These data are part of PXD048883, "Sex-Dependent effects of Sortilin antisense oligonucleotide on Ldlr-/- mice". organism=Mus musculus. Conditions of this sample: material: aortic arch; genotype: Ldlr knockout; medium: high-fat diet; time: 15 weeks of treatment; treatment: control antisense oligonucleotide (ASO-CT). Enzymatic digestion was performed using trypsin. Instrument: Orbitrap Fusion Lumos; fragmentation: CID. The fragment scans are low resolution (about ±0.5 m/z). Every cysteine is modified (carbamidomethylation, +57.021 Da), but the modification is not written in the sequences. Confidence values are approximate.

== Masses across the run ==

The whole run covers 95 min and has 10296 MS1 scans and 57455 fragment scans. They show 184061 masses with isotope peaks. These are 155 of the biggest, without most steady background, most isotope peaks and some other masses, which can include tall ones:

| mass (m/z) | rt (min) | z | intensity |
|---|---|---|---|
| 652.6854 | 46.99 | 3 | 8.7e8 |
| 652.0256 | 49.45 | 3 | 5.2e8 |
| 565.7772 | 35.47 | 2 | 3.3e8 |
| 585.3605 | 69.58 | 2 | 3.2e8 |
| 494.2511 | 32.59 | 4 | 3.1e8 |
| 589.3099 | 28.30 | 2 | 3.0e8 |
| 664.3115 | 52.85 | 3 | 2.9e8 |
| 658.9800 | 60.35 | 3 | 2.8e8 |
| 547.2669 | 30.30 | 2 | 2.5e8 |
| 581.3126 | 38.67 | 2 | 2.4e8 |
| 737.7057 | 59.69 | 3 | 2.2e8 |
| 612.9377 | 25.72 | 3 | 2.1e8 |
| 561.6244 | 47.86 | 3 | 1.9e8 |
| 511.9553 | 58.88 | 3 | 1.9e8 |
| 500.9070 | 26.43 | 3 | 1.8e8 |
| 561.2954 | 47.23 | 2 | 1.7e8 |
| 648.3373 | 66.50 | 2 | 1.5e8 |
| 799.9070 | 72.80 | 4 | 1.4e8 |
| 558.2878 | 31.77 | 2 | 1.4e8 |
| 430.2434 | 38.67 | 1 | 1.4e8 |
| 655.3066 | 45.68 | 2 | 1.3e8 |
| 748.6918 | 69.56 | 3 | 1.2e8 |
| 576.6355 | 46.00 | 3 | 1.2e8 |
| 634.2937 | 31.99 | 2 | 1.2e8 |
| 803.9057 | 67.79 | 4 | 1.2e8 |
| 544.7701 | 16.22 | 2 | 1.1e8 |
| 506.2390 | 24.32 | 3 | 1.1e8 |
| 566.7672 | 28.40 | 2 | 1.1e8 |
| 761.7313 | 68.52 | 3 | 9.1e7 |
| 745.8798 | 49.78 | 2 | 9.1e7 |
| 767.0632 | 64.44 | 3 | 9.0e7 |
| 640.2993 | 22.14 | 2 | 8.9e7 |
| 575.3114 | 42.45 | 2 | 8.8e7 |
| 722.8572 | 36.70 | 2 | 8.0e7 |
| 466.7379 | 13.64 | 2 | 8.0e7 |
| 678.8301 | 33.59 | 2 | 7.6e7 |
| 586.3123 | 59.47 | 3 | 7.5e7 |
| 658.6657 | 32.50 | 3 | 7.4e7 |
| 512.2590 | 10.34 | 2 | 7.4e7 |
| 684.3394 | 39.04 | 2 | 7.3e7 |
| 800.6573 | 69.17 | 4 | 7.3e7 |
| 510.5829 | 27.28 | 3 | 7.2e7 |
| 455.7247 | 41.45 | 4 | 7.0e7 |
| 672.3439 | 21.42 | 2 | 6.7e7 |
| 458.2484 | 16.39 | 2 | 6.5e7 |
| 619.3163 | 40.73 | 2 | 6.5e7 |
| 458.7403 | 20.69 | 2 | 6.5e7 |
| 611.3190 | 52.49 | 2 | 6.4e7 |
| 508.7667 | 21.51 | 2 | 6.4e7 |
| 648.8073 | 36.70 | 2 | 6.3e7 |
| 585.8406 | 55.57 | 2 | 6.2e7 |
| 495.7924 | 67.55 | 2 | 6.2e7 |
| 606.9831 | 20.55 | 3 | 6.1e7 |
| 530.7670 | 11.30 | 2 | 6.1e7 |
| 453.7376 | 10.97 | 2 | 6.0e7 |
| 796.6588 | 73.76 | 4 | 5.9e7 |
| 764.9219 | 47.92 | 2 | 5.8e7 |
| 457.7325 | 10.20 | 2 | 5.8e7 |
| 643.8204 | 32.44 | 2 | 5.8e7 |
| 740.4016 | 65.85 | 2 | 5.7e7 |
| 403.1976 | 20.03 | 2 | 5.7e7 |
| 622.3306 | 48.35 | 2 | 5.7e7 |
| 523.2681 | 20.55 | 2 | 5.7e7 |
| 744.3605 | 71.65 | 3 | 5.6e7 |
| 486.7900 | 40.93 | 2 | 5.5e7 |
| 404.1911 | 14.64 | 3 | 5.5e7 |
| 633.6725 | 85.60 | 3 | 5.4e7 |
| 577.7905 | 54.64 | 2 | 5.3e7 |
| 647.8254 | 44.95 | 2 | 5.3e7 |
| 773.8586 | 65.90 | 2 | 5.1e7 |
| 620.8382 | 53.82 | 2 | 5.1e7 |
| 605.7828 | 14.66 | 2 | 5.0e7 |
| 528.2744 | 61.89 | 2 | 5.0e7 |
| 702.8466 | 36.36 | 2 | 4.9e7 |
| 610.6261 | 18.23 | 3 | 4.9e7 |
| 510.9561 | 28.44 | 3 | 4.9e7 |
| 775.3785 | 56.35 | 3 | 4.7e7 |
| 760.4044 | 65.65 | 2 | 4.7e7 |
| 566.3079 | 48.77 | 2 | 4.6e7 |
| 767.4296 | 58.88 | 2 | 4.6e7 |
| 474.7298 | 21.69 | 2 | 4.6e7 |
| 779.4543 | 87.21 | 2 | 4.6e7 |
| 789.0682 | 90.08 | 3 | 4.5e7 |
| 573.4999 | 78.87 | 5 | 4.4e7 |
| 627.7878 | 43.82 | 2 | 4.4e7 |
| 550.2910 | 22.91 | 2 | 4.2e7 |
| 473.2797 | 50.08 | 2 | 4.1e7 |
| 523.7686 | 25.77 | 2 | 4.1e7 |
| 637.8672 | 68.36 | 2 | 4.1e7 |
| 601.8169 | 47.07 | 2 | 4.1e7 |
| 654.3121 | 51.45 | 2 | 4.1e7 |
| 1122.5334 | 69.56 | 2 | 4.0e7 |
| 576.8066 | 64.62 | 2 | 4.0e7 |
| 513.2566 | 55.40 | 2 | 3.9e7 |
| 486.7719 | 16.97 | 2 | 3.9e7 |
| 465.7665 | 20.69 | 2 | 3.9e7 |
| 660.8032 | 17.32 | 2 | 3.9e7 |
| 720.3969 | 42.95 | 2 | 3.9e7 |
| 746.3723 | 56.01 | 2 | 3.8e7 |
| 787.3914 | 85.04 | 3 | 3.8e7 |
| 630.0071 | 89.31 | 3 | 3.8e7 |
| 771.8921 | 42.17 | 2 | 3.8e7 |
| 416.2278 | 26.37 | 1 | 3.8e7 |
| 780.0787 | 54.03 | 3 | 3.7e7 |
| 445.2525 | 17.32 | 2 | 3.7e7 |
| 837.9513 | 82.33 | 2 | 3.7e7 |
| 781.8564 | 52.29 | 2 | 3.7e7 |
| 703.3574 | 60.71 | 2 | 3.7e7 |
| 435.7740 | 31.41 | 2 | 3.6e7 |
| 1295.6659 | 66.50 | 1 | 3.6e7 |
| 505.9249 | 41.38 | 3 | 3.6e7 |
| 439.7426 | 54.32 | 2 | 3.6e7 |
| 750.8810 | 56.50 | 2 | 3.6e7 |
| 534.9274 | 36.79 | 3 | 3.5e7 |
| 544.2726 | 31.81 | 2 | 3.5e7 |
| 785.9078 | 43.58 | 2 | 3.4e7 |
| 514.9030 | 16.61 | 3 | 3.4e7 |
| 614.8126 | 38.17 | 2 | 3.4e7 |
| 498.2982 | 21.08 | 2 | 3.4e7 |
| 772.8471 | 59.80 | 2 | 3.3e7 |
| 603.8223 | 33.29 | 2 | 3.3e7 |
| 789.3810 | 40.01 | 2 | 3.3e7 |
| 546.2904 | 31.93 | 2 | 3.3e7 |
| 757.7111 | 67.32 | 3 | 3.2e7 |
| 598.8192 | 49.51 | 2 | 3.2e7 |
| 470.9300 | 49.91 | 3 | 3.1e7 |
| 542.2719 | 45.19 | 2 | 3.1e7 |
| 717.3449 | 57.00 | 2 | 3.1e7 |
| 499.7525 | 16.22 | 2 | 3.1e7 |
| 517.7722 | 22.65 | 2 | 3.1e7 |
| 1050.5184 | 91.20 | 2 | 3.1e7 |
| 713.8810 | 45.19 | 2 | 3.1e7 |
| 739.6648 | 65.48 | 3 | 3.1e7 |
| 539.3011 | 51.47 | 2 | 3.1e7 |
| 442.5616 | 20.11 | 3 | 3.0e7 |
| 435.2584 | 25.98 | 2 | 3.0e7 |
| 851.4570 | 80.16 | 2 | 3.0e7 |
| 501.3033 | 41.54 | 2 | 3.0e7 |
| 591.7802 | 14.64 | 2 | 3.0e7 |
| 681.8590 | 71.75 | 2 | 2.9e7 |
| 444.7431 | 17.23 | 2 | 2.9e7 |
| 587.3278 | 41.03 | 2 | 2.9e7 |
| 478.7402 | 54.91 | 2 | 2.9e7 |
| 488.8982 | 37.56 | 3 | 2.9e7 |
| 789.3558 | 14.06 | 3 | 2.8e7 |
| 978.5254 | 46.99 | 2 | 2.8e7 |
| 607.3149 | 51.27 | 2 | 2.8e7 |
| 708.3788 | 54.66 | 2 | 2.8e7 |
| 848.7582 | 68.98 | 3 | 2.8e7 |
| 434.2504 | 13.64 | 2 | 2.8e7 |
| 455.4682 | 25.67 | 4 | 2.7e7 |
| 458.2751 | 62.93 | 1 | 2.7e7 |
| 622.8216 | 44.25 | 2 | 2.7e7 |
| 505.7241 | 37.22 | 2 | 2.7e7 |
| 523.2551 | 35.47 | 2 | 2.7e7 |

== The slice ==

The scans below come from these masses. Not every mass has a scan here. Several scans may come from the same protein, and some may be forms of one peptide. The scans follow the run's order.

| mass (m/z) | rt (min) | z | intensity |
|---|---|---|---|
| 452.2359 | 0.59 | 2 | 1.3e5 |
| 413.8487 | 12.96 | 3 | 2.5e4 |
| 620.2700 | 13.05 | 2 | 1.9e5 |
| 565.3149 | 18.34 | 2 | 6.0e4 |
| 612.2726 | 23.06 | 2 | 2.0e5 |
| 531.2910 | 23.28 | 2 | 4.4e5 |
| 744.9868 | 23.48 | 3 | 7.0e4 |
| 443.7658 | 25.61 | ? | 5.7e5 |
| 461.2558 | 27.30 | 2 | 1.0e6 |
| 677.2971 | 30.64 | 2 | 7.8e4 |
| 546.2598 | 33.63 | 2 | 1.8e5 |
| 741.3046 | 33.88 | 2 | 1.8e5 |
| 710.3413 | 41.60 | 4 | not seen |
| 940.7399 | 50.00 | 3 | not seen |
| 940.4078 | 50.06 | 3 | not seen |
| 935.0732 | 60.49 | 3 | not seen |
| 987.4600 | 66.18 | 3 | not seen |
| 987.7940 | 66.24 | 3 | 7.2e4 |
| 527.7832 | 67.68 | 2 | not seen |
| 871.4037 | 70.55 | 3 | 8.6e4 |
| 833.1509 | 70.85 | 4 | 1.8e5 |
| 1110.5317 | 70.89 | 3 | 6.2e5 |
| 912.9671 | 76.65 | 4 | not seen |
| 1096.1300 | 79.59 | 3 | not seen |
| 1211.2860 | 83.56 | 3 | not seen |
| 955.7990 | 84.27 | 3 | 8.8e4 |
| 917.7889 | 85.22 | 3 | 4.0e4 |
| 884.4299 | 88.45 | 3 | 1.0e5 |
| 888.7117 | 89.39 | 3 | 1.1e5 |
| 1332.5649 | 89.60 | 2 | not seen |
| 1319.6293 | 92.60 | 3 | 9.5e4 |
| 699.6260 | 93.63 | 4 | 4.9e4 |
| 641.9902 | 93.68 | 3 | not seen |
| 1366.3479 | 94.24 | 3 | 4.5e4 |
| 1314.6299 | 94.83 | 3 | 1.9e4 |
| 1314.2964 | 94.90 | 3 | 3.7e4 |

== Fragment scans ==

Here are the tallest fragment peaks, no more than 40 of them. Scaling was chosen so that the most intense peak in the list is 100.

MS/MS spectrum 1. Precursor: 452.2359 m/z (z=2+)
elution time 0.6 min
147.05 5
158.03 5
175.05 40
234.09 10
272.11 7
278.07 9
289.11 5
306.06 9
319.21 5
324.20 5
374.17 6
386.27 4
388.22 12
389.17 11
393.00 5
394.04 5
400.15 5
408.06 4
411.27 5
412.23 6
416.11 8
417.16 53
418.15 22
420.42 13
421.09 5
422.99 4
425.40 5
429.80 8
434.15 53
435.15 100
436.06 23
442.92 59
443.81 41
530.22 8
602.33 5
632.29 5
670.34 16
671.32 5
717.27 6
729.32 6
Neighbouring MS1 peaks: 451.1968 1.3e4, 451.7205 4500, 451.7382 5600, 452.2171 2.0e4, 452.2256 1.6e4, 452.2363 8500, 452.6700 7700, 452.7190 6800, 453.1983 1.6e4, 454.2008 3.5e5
Match: RDELQSR (low, 45%)
Peaks accounted for: parent-H2O++ at 442.92, y1+ at 175.05, b2+ at 272.11, y6++ at 374.17, y1-NH3+ at 158.03, y5+ at 632.29

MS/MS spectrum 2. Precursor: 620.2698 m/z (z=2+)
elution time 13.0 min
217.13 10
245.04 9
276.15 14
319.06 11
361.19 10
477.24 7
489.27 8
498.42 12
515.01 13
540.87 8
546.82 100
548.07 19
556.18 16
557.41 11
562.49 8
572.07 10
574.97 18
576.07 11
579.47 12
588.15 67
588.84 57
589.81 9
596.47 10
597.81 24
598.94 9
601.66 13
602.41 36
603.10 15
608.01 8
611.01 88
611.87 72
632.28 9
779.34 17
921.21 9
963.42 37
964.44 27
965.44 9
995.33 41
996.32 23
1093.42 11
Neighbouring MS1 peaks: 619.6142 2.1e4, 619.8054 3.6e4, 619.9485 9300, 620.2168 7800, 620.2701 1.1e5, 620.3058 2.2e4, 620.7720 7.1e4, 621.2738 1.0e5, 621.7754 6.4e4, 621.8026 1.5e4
Match: FPSEM(+15.99)NAQGDK (high, 99%)
Peaks accounted for: y10++ at 546.82, parent-H2O++ at 611.01, y9+ at 995.33, y9+ iso1 at 996.32, y7+ at 779.34, y9++ at 498.42, y3+ at 319.06, b10+ at 1093.42, a2+ at 217.13, b8+ at 921.21, b2+ at 245.04, y6+ at 632.28, b5+ at 608.01, y9-H2O++ at 489.27

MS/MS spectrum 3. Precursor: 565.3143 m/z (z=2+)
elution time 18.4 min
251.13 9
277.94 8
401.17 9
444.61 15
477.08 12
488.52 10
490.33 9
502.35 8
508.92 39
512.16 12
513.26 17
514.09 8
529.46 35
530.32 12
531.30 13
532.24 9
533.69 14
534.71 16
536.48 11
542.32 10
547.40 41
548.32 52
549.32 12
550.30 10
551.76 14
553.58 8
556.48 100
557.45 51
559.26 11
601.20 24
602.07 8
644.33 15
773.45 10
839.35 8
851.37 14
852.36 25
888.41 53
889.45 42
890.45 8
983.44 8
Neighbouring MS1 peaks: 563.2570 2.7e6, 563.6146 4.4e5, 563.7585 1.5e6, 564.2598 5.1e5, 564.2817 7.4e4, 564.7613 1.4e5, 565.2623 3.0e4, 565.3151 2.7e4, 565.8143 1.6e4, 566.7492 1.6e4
Match: LKSEADTLPR (fairly high, 95%)
Peaks accounted for: parent-H2O++ at 556.48, y8+ at 888.41, y9++ at 508.92, b5+ at 529.46, y5+ at 601.20, b6+ at 644.33, b5-NH3+ at 512.16, b5+ iso1 at 530.32, y7++ at 401.17, y5+ iso1 at 602.07

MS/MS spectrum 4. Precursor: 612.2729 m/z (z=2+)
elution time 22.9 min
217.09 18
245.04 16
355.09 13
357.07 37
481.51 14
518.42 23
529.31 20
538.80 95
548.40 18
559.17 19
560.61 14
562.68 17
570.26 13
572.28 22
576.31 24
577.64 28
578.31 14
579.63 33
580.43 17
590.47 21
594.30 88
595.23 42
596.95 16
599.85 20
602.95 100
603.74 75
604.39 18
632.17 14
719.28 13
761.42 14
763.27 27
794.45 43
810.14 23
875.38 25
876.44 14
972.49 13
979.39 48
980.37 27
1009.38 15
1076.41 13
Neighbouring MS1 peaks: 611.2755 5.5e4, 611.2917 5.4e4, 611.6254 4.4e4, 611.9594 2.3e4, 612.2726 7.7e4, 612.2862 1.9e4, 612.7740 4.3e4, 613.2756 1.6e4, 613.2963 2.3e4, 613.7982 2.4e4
Relative to scan 2, the neutral mass is about 15.99 Da lighter. The peaks in common include that scan's b2+ and y6+. Moved by the same mass, divided by the ion's charge: scan 2's y7+ to 763.27, y9+ to 979.39, y10++ to 538.80.
Match: FPSEMNAQGDK (high, 99%)
Peaks accounted for: parent-H2O++ at 602.95, y10++ at 538.80, y9+ at 979.39, y9+ iso1 at 980.37, y7+ at 763.27, y8-NH3+ at 875.38, y5+ at 518.42, a2+ at 217.09, b2+ at 245.04, y6+ at 632.17, y8-NH3+ iso1 at 876.44, y10+ at 1076.41

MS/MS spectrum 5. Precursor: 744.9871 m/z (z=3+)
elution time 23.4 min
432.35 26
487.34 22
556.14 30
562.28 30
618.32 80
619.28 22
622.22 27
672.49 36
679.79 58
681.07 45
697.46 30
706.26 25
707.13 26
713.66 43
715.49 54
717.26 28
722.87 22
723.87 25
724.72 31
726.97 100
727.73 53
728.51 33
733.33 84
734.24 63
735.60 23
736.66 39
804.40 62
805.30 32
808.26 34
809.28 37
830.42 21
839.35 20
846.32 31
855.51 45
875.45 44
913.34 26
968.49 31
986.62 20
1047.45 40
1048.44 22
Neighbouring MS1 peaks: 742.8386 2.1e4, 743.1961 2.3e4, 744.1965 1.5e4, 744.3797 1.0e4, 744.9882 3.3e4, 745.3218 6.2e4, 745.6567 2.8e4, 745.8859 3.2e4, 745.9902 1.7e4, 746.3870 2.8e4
Match: SCHAVSQ(+0.98)TQGEGDAADGEIGSR (very low, 35%) or SCHAVSQTQ(+0.98)GEGDAADGEIGSR (very low, 25%)
Peaks accounted for (top candidate): y7+ at 733.33, y6+ at 618.32, y8+ at 804.40, b13++ at 679.79, b14++ at 715.49, y9+ at 875.45, y11+ at 1047.45, b16++ at 808.26, y8+ iso1 at 805.30, b12++ at 622.22, y4+ at 432.35, b14-H2O++ at 706.26, y6+ iso1 at 619.28, y11+ iso1 at 1048.44, y15-H2O++ at 722.87, b20++ at 986.62

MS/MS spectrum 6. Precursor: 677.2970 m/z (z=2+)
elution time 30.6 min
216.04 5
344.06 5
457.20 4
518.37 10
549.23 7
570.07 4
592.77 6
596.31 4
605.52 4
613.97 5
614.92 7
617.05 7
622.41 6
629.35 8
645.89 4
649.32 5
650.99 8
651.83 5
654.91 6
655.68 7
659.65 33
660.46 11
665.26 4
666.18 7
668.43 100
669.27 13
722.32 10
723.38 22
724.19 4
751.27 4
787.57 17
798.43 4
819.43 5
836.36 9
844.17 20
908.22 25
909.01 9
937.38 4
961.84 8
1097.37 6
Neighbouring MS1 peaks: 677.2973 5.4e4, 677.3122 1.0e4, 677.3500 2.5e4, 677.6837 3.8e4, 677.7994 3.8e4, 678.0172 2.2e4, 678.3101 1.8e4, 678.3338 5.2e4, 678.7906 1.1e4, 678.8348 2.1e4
Match: QQCTNGFDLDR (high, 99%)
Peaks accounted for: parent-H2O++ at 668.43, y4+ or b4+ at 518.37, y6+ at 722.32, y7+ or b7+ at 836.36, y9++ at 549.23, y9+ at 1097.37, y8+ at 937.38, y5+ at 665.26

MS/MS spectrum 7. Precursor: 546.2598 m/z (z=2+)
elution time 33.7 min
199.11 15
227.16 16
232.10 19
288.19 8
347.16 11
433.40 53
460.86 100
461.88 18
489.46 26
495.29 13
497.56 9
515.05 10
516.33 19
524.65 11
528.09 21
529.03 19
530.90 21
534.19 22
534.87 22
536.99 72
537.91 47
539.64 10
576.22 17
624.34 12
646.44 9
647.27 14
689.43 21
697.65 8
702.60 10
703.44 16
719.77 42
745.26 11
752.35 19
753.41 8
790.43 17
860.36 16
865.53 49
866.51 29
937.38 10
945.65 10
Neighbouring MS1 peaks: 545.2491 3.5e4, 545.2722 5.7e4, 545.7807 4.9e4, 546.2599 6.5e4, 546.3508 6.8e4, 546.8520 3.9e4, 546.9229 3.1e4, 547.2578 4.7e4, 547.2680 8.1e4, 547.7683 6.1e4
Match: PGFTLNDDGR (high, 99%)
Peaks accounted for: parent-H2O++ at 536.99, y6+ at 689.43, y2+ at 232.10, b5+ at 516.33, y7+ at 790.43, y5+ at 576.22, b8+ at 860.36, b7+ at 745.26, y3+ at 347.16, y8+ at 937.38

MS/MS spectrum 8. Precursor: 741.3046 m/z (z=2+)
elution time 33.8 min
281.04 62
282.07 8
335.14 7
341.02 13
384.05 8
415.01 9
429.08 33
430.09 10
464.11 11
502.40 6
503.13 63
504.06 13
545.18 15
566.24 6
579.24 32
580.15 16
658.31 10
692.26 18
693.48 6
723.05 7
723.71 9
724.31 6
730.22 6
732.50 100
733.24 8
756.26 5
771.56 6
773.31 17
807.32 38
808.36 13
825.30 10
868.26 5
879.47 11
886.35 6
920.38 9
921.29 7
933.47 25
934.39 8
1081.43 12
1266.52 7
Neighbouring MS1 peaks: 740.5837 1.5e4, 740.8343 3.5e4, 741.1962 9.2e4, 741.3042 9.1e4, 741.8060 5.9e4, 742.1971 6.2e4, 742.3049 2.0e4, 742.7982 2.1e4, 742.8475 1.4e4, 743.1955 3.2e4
Match: QSGQ(+0.98)CLDIDECR (fairly high, 90%)
Peaks accounted for: parent-H2O++ at 732.50, y6+ at 807.32, y4+ at 579.24, y5+ at 692.26, b7-NH3+ at 773.31, y4+ iso1 at 580.15, b5-NH3+ at 545.18, y6+ iso1 at 808.36, y3+ at 464.11, b6-NH3+ at 658.31, y7+ at 920.38, b4-H2O+ at 384.05, y10+ at 1266.52, y2+ at 335.14, b8-NH3+ at 886.35

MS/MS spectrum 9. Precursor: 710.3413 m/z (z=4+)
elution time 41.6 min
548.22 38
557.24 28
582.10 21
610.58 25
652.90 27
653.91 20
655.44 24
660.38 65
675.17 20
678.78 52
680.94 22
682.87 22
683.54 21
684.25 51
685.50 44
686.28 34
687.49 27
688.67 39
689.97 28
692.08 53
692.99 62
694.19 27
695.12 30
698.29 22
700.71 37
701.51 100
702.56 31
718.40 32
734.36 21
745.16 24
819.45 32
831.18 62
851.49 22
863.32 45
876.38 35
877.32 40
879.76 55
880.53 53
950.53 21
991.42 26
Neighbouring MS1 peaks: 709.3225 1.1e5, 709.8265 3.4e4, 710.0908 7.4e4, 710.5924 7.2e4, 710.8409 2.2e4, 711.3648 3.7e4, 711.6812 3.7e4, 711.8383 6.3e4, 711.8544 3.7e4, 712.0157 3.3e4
Match: no reliable match

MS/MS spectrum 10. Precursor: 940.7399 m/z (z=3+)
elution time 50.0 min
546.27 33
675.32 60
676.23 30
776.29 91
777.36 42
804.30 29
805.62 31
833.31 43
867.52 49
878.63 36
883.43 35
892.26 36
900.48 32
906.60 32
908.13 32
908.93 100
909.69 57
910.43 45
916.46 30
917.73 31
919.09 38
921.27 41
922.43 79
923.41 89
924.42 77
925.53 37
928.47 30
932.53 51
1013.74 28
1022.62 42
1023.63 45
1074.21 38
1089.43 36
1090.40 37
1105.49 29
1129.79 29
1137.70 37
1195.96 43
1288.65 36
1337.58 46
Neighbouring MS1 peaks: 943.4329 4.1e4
Match: HVEM(+15.99)YQWVETEESSEYTEDGQVK picked at isotope +1 (fairly high, 90%)
Peaks accounted for: y7+ at 776.29, y6+ at 675.32, b13++ at 833.31, y7+ iso1 at 777.36, b16++ at 1022.62, b18++ at 1137.70, b8+ at 1089.43, y5+ at 546.27, b6+ at 804.30, b16-H2O++ or b16-NH3++ at 1013.74

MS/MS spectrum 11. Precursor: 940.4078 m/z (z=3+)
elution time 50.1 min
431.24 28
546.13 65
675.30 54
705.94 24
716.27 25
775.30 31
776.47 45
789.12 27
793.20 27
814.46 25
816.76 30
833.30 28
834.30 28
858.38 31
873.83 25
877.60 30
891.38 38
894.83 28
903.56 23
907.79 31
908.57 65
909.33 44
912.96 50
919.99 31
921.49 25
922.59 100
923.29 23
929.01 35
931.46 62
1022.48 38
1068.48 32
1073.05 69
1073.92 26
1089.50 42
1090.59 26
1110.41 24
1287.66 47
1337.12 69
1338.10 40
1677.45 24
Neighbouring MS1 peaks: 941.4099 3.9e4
Match: HVEM(+15.99)YQWVETEESSEYTEDGQVK (fairly high, 90%)
Peaks accounted for: b22++ at 1337.12, y5+ at 546.13, y6+ at 675.30, b21++ at 1287.66, y7+ at 776.47, b8+ at 1089.50, b16++ at 1022.48, y9+ at 1068.48, y4+ at 431.24, b13++ at 833.30, b12++ at 789.12, b8+ iso1 at 1090.59, y8-H2O+ at 921.49, b11-NH3++ or b11-H2O++ at 716.27

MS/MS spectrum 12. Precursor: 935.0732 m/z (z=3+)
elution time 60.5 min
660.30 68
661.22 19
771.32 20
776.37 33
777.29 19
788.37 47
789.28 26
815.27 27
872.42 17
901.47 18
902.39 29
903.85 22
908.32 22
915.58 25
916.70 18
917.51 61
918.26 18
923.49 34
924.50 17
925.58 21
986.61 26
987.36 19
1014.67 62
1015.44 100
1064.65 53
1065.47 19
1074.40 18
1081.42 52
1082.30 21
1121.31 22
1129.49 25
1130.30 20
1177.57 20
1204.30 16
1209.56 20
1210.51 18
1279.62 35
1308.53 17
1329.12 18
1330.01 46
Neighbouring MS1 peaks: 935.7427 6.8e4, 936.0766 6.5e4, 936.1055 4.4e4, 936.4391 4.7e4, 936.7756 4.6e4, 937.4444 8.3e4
Compared with scan 11, the neutral mass is about 16.00 Da lighter. Shared peaks include that scan's y7+. Shifted by that mass, divided by the ion's charge: scan 11's b16++ to 1014.67, b21++ to 1279.62, b22++ to 1329.12.
Match: HVEMYQWVETEESSEYTEDGQVK (fairly high, 90%)
Peaks accounted for: b5+ at 660.30, b16++ at 1014.67, b6+ at 788.37, b21++ at 1279.62, y7+ at 776.37, b6+ iso1 at 789.28, b18++ at 1129.49, y16++ at 915.58, b6-NH3+ at 771.32, b5+ iso1 at 661.22, y7+ iso1 at 777.29, b22++ at 1329.12

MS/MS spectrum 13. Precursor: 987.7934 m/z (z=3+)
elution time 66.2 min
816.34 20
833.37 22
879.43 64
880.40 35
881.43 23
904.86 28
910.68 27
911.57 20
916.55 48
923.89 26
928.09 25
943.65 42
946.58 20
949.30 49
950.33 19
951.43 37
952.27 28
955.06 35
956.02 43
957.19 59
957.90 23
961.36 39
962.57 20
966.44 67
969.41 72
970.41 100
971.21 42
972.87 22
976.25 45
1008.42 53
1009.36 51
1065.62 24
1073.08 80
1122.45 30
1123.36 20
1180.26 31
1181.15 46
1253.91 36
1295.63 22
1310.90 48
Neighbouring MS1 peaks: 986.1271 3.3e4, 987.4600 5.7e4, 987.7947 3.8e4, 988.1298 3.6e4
Match: DPQNM(+15.99)DVEYTEVEVSSLEPHQALGTR picked at isotope +1 (fairly high, 85%) or DP(+15.99)QNMDVEYTEVEVSSLEPHQALGTR picked at isotope +1 (very low, 5%)
Peaks accounted for (top candidate): y19++ at 1073.08, y8+ at 879.43, y9+ or y18++ at 1008.42, y25+++ at 949.30, y23++ at 1310.90, y22++ at 1253.91, y8+ iso1 at 880.40, y21++ at 1180.26, y20++ at 1122.45, b14++ at 833.37, y12+ at 1295.63, b7+ at 816.34

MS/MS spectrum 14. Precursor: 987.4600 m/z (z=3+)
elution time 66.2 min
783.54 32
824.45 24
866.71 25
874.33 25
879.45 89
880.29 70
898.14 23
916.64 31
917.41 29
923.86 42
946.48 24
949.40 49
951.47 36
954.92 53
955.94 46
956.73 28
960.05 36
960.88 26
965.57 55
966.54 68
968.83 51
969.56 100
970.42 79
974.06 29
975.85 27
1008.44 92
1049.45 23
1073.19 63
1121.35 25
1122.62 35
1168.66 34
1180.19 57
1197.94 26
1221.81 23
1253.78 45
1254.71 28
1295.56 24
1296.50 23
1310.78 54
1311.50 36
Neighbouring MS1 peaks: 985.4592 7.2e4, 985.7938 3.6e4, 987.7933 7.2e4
Match: DPQNM(+15.99)DVEYTEVEVSSLEPHQALGTR (fairly high, 90%)
Peaks accounted for: y9+ at 1008.44, y8+ at 879.45, y19++ at 1073.19, y21++ at 1180.19, y23++ at 1310.78, y25+++ at 949.40, y22++ at 1253.78, y20++ at 1122.62, y23+++ at 874.33, b14-H2O++ at 824.45, y12+ at 1295.56, y12+ iso1 at 1296.50

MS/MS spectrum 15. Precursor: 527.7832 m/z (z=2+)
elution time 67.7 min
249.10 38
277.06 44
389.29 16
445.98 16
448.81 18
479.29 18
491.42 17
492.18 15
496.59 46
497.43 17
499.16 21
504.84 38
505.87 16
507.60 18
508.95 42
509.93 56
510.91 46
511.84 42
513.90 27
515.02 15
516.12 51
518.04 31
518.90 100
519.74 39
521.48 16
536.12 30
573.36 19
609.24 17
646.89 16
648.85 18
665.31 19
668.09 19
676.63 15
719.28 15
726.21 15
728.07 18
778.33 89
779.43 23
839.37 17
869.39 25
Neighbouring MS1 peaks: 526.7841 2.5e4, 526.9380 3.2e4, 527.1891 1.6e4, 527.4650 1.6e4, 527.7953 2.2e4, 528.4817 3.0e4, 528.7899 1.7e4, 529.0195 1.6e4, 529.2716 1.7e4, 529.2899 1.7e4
Match: YLLEM(+15.99)KNK (high, 99%)
Peaks accounted for: parent-H2O++ at 518.90, y6+ at 778.33, b2+ at 277.06, a2+ at 249.10, y4+ at 536.12, y6+ iso1 at 779.43, y5+ at 665.31, y3+ at 389.29

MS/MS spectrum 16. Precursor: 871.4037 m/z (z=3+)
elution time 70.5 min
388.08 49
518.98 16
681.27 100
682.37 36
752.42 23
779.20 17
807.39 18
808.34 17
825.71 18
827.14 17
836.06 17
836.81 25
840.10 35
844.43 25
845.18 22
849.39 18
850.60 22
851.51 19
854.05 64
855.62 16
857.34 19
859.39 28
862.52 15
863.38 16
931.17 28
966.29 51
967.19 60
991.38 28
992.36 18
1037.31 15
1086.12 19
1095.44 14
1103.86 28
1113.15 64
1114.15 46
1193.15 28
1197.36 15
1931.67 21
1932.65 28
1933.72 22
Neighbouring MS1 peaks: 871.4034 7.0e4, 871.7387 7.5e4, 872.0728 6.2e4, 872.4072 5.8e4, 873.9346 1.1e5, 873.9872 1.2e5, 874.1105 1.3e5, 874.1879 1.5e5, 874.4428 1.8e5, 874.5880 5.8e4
Match: GPYSNPYSTSYSGPYPAAAPPVPASN (fairly high, 90%)
Peaks accounted for: y7+ at 681.27, b22++ at 1113.15, b9+ at 967.19, b19++ at 966.29, y4+ at 388.08, y7+ iso1 at 682.37, b22-H2O++ at 1103.86, b19+ iso1 at 1932.65, b18++ at 931.17, y11+ at 991.38, y8+ at 752.42, b19+ at 1931.67, y11+ iso1 at 992.36, b8-NH3+ at 849.39, b7+ at 779.20, b5+ at 518.98, b10-NH3+ at 1037.31, b24++ at 1197.36

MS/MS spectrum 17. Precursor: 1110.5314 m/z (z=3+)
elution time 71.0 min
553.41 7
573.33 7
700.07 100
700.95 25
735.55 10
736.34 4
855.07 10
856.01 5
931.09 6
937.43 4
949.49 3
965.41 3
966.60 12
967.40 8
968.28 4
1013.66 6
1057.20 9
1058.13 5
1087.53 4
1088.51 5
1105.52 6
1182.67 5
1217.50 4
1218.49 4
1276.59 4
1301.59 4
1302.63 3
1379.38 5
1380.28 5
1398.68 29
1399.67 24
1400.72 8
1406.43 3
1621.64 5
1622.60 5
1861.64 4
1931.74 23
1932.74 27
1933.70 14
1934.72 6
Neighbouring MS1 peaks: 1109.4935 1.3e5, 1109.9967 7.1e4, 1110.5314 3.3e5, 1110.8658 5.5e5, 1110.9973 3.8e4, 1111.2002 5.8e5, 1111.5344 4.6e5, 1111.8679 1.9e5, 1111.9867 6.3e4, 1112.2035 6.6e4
Compared with scan 16, this peptide measures about 717.38 Da heavier. The peaks in common include scan 16's b9+, b18++, b19+ and b19++. Moved by the same mass: scan 16's y4+ to 1105.52 (y10+ here), y7+ to 1398.68 (y13+ here).
Match: GPYSNPYSTSYSGPYPAAAPPVPASNYPTISR (fairly high, 90%)
Peaks accounted for: y13++ at 700.07, y13+ at 1398.68, b19+ iso1 at 1932.74, y13+ iso1 at 1399.67, b19+ at 1931.74, b19++ at 966.60, y17++ at 855.07, y14++ at 735.55, y21++ at 1057.20, b9+ at 967.40, y5+ at 573.33, y10++ at 553.41, y10+ at 1105.52, y20++ at 1013.66, b18++ at 931.09, y10-NH3+ at 1088.51, b27++ at 1379.38, b15+ iso1 at 1622.60, b15+ at 1621.64, y10-H2O+ at 1087.53, y12+ at 1301.59, y8+ at 937.43, b11+ at 1217.50, b9+ iso1 at 968.28, b9-H2O+ at 949.49, y27++ at 1406.43, y12+ iso1 at 1302.63

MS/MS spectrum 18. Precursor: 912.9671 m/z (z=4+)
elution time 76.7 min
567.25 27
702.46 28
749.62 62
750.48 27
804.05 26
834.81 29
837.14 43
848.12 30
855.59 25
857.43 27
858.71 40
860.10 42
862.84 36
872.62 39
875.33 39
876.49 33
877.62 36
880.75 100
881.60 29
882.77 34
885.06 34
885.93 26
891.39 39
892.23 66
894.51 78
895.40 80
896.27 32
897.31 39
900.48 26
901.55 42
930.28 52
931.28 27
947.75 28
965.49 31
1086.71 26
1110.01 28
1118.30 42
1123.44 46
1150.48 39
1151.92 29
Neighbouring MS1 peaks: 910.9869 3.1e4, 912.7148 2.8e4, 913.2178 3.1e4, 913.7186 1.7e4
Match: GSSATGSDVIQM(+15.99)TPQEIAVSLRPGEQTTFQLQVR picked at isotope +1 (medium, 70%) or GSSATGSDVIQMTP(+15.99)QEIAVSLRPGEQTTFQLQVR picked at isotope +1 (very low, 20%)
Peaks accounted for (top candidate): b18++ at 895.40, b22++ at 1123.44, b17++ at 860.10, b12+ or y20++ at 1150.48, b10+ at 875.33, y7+ at 891.39, y17++ at 965.49, y12++ at 702.46, b10-H2O+ at 857.43, y19++ at 1086.71

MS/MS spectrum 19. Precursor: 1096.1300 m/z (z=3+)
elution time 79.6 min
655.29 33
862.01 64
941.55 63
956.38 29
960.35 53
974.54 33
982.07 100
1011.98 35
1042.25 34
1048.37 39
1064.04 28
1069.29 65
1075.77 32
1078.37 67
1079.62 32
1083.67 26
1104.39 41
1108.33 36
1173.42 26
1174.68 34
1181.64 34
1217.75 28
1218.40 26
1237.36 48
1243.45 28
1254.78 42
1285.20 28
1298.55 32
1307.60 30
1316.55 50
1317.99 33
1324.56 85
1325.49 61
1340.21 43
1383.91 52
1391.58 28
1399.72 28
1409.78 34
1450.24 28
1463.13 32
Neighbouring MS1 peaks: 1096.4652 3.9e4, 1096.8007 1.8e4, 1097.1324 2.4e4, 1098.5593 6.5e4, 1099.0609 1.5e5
Match: unknown

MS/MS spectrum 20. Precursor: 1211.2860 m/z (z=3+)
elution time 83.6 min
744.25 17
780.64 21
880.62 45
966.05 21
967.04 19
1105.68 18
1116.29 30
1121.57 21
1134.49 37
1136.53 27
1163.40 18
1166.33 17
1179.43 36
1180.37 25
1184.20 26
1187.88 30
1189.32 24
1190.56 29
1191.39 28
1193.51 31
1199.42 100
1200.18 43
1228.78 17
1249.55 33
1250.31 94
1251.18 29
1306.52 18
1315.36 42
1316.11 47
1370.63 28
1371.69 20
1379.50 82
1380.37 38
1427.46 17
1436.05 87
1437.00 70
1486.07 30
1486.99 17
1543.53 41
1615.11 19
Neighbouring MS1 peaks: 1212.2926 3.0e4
Match: GSSATGSDVIQMTPQEIAVSLRPGEQTTFQLQVR (fairly high, 90%)
Peaks accounted for: y21++ at 1199.42, y25++ at 1436.05, y24++ at 1379.50, y15++ at 880.62, y23++ at 1315.36, b12+ at 1134.49, y10+ or y22++ at 1249.55, y13++ at 780.64, y29++ at 1615.11, y32+++ or b23++ at 1163.40, y11+ or y23-H2O++ at 1306.52, b9-H2O+ at 744.25

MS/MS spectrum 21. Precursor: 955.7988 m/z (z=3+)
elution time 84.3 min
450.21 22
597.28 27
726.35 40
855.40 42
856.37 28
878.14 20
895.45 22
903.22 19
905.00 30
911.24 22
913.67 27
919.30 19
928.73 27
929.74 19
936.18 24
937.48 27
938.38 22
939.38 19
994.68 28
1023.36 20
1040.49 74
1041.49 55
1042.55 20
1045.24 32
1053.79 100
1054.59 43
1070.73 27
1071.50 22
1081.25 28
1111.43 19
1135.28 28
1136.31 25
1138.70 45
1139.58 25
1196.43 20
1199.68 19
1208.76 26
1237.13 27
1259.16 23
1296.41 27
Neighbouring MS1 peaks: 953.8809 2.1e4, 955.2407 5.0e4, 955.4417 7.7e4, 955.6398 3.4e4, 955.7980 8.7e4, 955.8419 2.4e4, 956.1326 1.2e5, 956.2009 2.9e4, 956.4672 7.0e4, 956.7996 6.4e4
Match: unknown

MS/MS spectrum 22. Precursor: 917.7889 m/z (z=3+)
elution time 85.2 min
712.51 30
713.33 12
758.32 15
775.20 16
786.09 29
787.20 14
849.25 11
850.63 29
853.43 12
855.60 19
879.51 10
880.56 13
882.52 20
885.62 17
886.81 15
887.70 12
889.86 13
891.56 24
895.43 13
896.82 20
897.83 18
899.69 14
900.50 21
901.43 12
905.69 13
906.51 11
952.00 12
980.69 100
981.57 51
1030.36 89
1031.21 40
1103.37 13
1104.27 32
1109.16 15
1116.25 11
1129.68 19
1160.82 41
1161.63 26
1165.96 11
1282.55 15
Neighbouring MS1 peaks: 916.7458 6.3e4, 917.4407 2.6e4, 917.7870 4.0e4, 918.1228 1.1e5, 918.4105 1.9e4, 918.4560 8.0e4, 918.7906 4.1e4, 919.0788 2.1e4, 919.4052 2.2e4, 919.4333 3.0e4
Match: TSNENFVLM(+15.99)EFPIEAQDHVLVFR (high, 99%)
Peaks accounted for: y16++ at 980.69, y17++ at 1030.36, y19++ at 1160.82, y12++ at 712.51, y13++ at 786.09, y14++ at 850.63, y7+ at 885.62, y21++ at 1282.55, b20++ at 1165.96

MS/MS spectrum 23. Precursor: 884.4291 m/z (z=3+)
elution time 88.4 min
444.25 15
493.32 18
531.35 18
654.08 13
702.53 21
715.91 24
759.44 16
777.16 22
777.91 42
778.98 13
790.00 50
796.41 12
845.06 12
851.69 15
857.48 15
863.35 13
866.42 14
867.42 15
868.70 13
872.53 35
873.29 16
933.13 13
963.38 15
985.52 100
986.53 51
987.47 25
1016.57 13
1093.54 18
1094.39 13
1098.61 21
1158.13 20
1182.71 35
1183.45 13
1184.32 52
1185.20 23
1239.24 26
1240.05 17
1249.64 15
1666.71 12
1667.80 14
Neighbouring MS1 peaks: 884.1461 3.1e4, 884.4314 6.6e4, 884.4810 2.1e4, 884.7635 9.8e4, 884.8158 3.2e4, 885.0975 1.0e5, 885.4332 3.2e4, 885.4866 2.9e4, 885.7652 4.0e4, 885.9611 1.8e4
Match: Q(+0.98)LFALSCAAEEQGM(+15.99)LPEDLSGVIR (medium, 80%)
Peaks accounted for: y9+ at 985.52, y9+ iso1 at 986.53, b22++ at 1182.71, b23++ at 1239.24, y13++ at 715.91, b14++ at 777.16, y10+ at 1098.61, y5+ at 531.35, y9++ at 493.32, y7+ at 759.44, y4+ at 444.25, b9+ at 963.38, b15+ iso1 at 1667.80, y15++ at 845.06, b15+ at 1666.71

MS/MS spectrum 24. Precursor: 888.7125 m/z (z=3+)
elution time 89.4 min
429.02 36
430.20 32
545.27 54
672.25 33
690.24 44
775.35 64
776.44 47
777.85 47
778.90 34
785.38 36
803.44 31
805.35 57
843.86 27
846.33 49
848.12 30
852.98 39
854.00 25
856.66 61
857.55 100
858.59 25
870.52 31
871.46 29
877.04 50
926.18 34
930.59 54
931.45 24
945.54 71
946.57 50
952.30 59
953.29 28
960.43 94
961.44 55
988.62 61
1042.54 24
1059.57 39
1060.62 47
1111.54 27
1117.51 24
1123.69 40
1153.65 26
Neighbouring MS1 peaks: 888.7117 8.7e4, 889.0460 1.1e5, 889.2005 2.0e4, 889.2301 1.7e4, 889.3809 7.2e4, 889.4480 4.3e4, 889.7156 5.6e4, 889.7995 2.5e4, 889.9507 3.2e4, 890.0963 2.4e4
Match: GEDDSWDFGTGAGFYVNATEDPWK (fairly high, 90%)
Peaks accounted for: y8+ at 960.43, b18++ at 945.54, y6+ at 775.35, b8+ at 952.30, b7+ at 805.35, y8+ iso1 at 961.44, y4+ at 545.27, y17++ at 930.59, y7+ at 846.33, b20++ at 1060.62, y14++ at 777.85, b6+ at 690.24, b16++ at 852.98, y9+ at 1059.57, b6-H2O+ at 672.25, y3+ at 430.20, b15++ at 803.44, y16-H2O++ at 848.12, b8+ iso1 at 953.29, b16-H2O++ at 843.86, y9-NH3+ at 1042.54

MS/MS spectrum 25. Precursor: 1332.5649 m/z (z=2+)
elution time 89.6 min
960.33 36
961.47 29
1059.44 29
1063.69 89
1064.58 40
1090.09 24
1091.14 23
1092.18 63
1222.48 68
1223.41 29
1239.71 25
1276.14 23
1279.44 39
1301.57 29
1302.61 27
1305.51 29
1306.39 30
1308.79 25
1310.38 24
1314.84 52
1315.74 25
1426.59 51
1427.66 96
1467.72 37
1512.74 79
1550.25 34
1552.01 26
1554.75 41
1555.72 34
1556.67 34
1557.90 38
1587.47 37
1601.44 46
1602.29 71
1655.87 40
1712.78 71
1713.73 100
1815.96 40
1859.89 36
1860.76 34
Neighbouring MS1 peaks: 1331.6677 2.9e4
Match: GEDDSWDFGTGAGFYVNATEDPWK (fairly high, 90%)
Peaks accounted for: y16+ at 1712.78, y10+ at 1222.48, y12+ at 1426.59, y14+ at 1554.75, y15+ at 1655.87, y8+ at 960.33, y17+ at 1859.89, y17+ iso1 at 1860.76, y14+ iso1 at 1555.72, y9+ at 1059.44, y10+ iso1 at 1223.41, y22++ at 1239.71

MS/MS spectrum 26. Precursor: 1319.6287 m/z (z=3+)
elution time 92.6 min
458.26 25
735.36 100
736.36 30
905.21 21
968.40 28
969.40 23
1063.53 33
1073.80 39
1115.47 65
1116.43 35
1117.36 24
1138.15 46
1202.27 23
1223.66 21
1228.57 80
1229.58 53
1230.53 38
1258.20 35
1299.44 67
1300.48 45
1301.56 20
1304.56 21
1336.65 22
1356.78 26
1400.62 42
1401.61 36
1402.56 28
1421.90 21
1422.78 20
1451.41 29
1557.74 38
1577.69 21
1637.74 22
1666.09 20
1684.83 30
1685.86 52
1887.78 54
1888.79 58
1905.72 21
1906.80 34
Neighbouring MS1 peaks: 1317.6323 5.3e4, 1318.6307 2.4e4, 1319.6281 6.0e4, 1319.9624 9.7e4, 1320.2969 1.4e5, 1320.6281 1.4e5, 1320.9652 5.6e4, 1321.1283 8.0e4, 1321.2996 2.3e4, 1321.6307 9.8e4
Match: WVQTLSDQVQEELQSSQVTQELTALM(+15.99)EDTM(+15.99)TEVK (low, 60%)
Peaks accounted for: y10+ at 1228.57, y11+ at 1299.44, y9+ at 1115.47, y10+ iso1 at 1229.58, y11+ iso1 at 1300.48, y12+ at 1400.62, y12+ iso1 at 1401.61, y9+ iso1 at 1116.43, b14+ at 1684.83, y8+ at 968.40, y4-H2O+ at 458.26, b33++ at 1905.72, b25++ at 1421.90

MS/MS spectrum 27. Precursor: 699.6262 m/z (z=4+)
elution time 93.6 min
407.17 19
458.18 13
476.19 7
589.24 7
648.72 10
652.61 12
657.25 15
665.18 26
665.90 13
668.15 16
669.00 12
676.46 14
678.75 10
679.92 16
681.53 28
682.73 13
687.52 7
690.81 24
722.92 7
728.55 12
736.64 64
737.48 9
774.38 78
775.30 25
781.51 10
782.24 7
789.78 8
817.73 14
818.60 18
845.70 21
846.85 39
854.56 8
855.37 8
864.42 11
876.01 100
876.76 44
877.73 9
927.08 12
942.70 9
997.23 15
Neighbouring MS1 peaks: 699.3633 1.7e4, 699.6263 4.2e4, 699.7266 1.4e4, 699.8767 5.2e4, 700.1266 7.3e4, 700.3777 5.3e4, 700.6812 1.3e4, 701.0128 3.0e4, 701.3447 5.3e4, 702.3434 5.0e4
Match: GISSMLDVN(+0.98)GLFSLAHITQLVLSHNK (low, 55%) or GISSMLDVNGLFSLAHITQLVLSHN(+0.98)K (very low, 20%) or GISSMLDVNGLFSLAHITQ(+0.98)LVLSHNK (very low, 10%)
Peaks accounted for (top candidate): y24+++ at 876.01, y21+++ at 774.38, y20+++ at 736.64, y23+++ at 846.85, y18+++ at 665.18, y18++ at 997.23, b5-H2O+ at 458.18, y15++ at 854.56, b5+ at 476.19, b6+ at 589.24

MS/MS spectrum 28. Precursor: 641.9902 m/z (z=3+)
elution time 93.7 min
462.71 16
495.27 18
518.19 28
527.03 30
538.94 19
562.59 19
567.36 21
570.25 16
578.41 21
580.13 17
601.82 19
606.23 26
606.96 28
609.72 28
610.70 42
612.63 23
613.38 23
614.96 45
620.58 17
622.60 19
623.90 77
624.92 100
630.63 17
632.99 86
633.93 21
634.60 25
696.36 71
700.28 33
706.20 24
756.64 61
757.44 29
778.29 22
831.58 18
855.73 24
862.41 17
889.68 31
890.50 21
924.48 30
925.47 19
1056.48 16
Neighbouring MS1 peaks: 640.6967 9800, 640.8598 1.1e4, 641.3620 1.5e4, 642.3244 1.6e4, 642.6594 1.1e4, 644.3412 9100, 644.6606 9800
Match: LDGLDWTAQDIM(+15.99)AFLAK (fairly high, 90%)
Peaks accounted for: y6+ at 696.36, b11++ at 614.96, b6+ at 700.28, b16++ at 889.68, y9++ at 527.03, y8+ at 924.48, y12++ at 706.20, y10++ at 562.59, y8+ iso1 at 925.47, y8++ at 462.71

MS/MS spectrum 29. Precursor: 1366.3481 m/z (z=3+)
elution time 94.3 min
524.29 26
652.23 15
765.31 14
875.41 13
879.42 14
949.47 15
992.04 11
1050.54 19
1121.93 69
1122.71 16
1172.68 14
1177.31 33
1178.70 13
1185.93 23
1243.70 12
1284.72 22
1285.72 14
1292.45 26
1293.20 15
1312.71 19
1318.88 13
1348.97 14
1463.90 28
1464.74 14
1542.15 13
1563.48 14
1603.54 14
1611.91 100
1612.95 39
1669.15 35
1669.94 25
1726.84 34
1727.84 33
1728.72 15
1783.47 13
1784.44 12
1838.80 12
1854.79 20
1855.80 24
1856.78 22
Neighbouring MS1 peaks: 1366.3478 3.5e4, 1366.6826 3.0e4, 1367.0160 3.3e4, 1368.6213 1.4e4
Match: ALEAFDLDPAQWGVNVQPYSGSPAN(+0.98)LAAYTALLQPHDR (medium, 65%)
Peaks accounted for: y30++ at 1611.91, y21++ at 1121.93, y31++ at 1669.15, b16+ at 1726.84, b16+ iso1 at 1727.84, y22-H2O++ at 1177.31, y27++ at 1463.90, y24++ at 1292.45, y4+ at 524.29, b17+ iso1 at 1855.80, y22++ at 1185.93, y11+ at 1284.72, b17+ at 1854.79, y9+ at 1050.54, y5+ at 652.23, y8+ at 949.47, y6+ at 765.31, y29++ at 1563.48, y11+ iso1 at 1285.72, y33++ at 1783.47, b8+ at 875.41, y17+ at 1838.80, y19++ at 992.04

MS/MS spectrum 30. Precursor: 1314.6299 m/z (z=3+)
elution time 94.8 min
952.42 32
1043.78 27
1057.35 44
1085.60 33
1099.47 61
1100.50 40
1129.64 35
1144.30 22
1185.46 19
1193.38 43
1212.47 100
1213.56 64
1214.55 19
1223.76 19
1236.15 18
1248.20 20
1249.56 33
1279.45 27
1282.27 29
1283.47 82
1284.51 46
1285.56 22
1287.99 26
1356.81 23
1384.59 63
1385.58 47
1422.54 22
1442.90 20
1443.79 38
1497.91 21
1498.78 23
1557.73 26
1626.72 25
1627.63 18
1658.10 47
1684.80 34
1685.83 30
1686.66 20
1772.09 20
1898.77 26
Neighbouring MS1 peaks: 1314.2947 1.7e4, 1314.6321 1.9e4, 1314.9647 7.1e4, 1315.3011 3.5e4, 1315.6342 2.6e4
Match: WVQTLSDQVQEELQSSQVTQELTALM(+15.99)EDTMTEVK picked at isotope +1 (fairly high, 85%)
Peaks accounted for: y10+ at 1212.47, y11+ at 1283.47, y10+ iso1 at 1213.56, y12+ at 1384.59, y9+ at 1099.47, y12+ iso1 at 1385.58, y11+ iso1 at 1284.51, b9+ at 1057.35, y21++ at 1193.38, y9+ iso1 at 1100.50, b14+ at 1684.80, y22++ at 1249.56, y19++ at 1085.60, y8+ at 952.42, b14+ iso1 at 1685.83, b18++ at 1043.78, b22++ at 1279.45, y14+ at 1626.72, y25++ at 1442.90, b10+ at 1185.46, y14+ iso1 at 1627.63

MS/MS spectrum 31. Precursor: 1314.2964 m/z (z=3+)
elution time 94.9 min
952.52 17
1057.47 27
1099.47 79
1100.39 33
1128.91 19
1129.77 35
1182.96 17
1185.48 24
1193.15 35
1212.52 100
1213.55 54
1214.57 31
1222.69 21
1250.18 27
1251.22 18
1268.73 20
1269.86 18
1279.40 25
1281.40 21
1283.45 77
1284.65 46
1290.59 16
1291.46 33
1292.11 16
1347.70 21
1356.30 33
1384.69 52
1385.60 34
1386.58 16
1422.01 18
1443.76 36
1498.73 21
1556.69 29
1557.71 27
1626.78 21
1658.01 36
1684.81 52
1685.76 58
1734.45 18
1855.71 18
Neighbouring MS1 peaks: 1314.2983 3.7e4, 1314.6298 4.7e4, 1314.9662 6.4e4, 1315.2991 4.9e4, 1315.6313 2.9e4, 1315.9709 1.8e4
Match: WVQTLSDQVQEELQSSQVTQELTALM(+15.99)EDTMTEVK (medium, 75%) or WVQTLSDQVQEELQSSQVTQELTALMEDTM(+15.99)TEVK (very low, 10%)
Peaks accounted for (top candidate): y10+ at 1212.52, y9+ at 1099.47, y11+ at 1283.45, b14+ iso1 at 1685.76, y10+ iso1 at 1213.55, b14+ at 1684.81, y12+ at 1384.69, b12+ at 1443.76, y21++ at 1193.15, y12+ iso1 at 1385.60, y9+ iso1 at 1100.39, b24-H2O++ at 1356.30, b13+ at 1556.69, b9+ at 1057.47, b13+ iso1 at 1557.71, b22++ at 1279.40, b10+ at 1185.48, b21++ at 1222.69, y14+ at 1626.78, y20++ at 1128.91, b25++ at 1422.01, y16+ at 1855.71, y8+ at 952.52

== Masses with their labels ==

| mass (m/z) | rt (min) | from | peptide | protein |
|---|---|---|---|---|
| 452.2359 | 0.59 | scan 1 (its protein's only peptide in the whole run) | RDELQSR (only a guess) | Tbc1d4, if the peptide is right (rests on one peptide) |
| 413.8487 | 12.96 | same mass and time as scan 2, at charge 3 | FPSEM(+15.99)NAQGDK | Tes |
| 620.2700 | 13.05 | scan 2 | FPSEM(+15.99)NAQGDK | Tes |
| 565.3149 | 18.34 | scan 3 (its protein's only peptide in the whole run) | LKSEADTLPR | Hepacam (rests on one peptide) |
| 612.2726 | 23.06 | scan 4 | FPSEMNAQGDK | Tes |
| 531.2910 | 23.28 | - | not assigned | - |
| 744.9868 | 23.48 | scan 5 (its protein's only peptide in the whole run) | SCHAVSQ(+0.98)TQGEGDAADGEIGSR (only a guess) | Plcb4, if the peptide is right (rests on one peptide) |
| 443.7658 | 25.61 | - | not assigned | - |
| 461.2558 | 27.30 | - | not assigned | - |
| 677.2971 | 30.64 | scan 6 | QQCTNGFDLDR | Fbln5 |
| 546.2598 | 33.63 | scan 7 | PGFTLNDDGR | Fbln5 |
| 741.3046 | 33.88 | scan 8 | QSGQ(+0.98)CLDIDECR | Fbln5 |
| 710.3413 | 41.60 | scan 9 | not assigned | - |
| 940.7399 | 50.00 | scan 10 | HVEM(+15.99)YQWVETEESSEYTEDGQVK picked at isotope +1 | Tmem43 |
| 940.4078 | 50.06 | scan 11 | HVEM(+15.99)YQWVETEESSEYTEDGQVK | Tmem43 |
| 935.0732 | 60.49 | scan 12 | HVEMYQWVETEESSEYTEDGQVK | Tmem43 |
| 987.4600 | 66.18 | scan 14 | DPQNM(+15.99)DVEYTEVEVSSLEPHQALGTR | Pecam1 |
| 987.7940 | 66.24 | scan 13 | DPQNM(+15.99)DVEYTEVEVSSLEPHQALGTR picked at isotope +1 (site uncertain) | Pecam1 |
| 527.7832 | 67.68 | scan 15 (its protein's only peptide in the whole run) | YLLEM(+15.99)KNK | Myo1b (rests on one peptide) |
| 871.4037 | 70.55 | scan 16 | GPYSNPYSTSYSGPYPAAAPPVPASN | Fbln5 |
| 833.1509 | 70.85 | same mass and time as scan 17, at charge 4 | GPYSNPYSTSYSGPYPAAAPPVPASNYPTISR | Fbln5 |
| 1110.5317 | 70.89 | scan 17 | GPYSNPYSTSYSGPYPAAAPPVPASNYPTISR | Fbln5 |
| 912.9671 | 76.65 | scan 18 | GSSATGSDVIQM(+15.99)TPQEIAVSLRPGEQTTFQLQVR picked at isotope +1 (site uncertain) | Itgb5 |
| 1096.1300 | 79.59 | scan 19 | not assigned | - |
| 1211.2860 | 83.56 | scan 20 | GSSATGSDVIQMTPQEIAVSLRPGEQTTFQLQVR | Itgb5 |
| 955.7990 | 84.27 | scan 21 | not assigned | - |
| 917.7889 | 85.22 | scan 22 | TSNENFVLM(+15.99)EFPIEAQDHVLVFR | Pecam1 |
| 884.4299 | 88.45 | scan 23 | Q(+0.98)LFALSCAAEEQGM(+15.99)LPEDLSGVIR (uncertain) | Gnai2, if the peptide is right |
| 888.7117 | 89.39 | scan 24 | GEDDSWDFGTGAGFYVNATEDPWK | Esd |
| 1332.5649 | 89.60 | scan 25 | GEDDSWDFGTGAGFYVNATEDPWK | Esd |
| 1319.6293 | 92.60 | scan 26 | WVQTLSDQVQEELQSSQVTQELTALM(+15.99)EDTM(+15.99)TEVK (uncertain) | Apoe, if the peptide is right |
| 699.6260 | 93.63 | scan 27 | GISSMLDVN(+0.98)GLFSLAHITQLVLSHNK (site uncertain) | Rsu1 |
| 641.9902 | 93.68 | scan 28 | LDGLDWTAQDIM(+15.99)AFLAK | Abca1 |
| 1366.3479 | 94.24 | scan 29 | ALEAFDLDPAQWGVNVQPYSGSPAN(+0.98)LAAYTALLQPHDR (uncertain) | Shmt2, if the peptide is right |
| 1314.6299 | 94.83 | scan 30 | WVQTLSDQVQEELQSSQVTQELTALM(+15.99)EDTMTEVK picked at isotope +1 | Apoe |
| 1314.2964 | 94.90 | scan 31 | WVQTLSDQVQEELQSSQVTQELTALM(+15.99)EDTMTEVK (site uncertain) | Apoe |

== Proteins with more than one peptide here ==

- Scans 6, 7, 8, 16 and 17: 5 peptides of Fibulin-5 (Fbln5, Q9WVH9). These scans cover residues 25-47, 78-109 and 194-203 of its 448 residues.
- Scans 13, 14 and 22: 2 peptides of Platelet endothelial cell adhesion molecule (Pecam1, Q08481). These scans cover residues 172-194 and 671-696 of its 727 residues.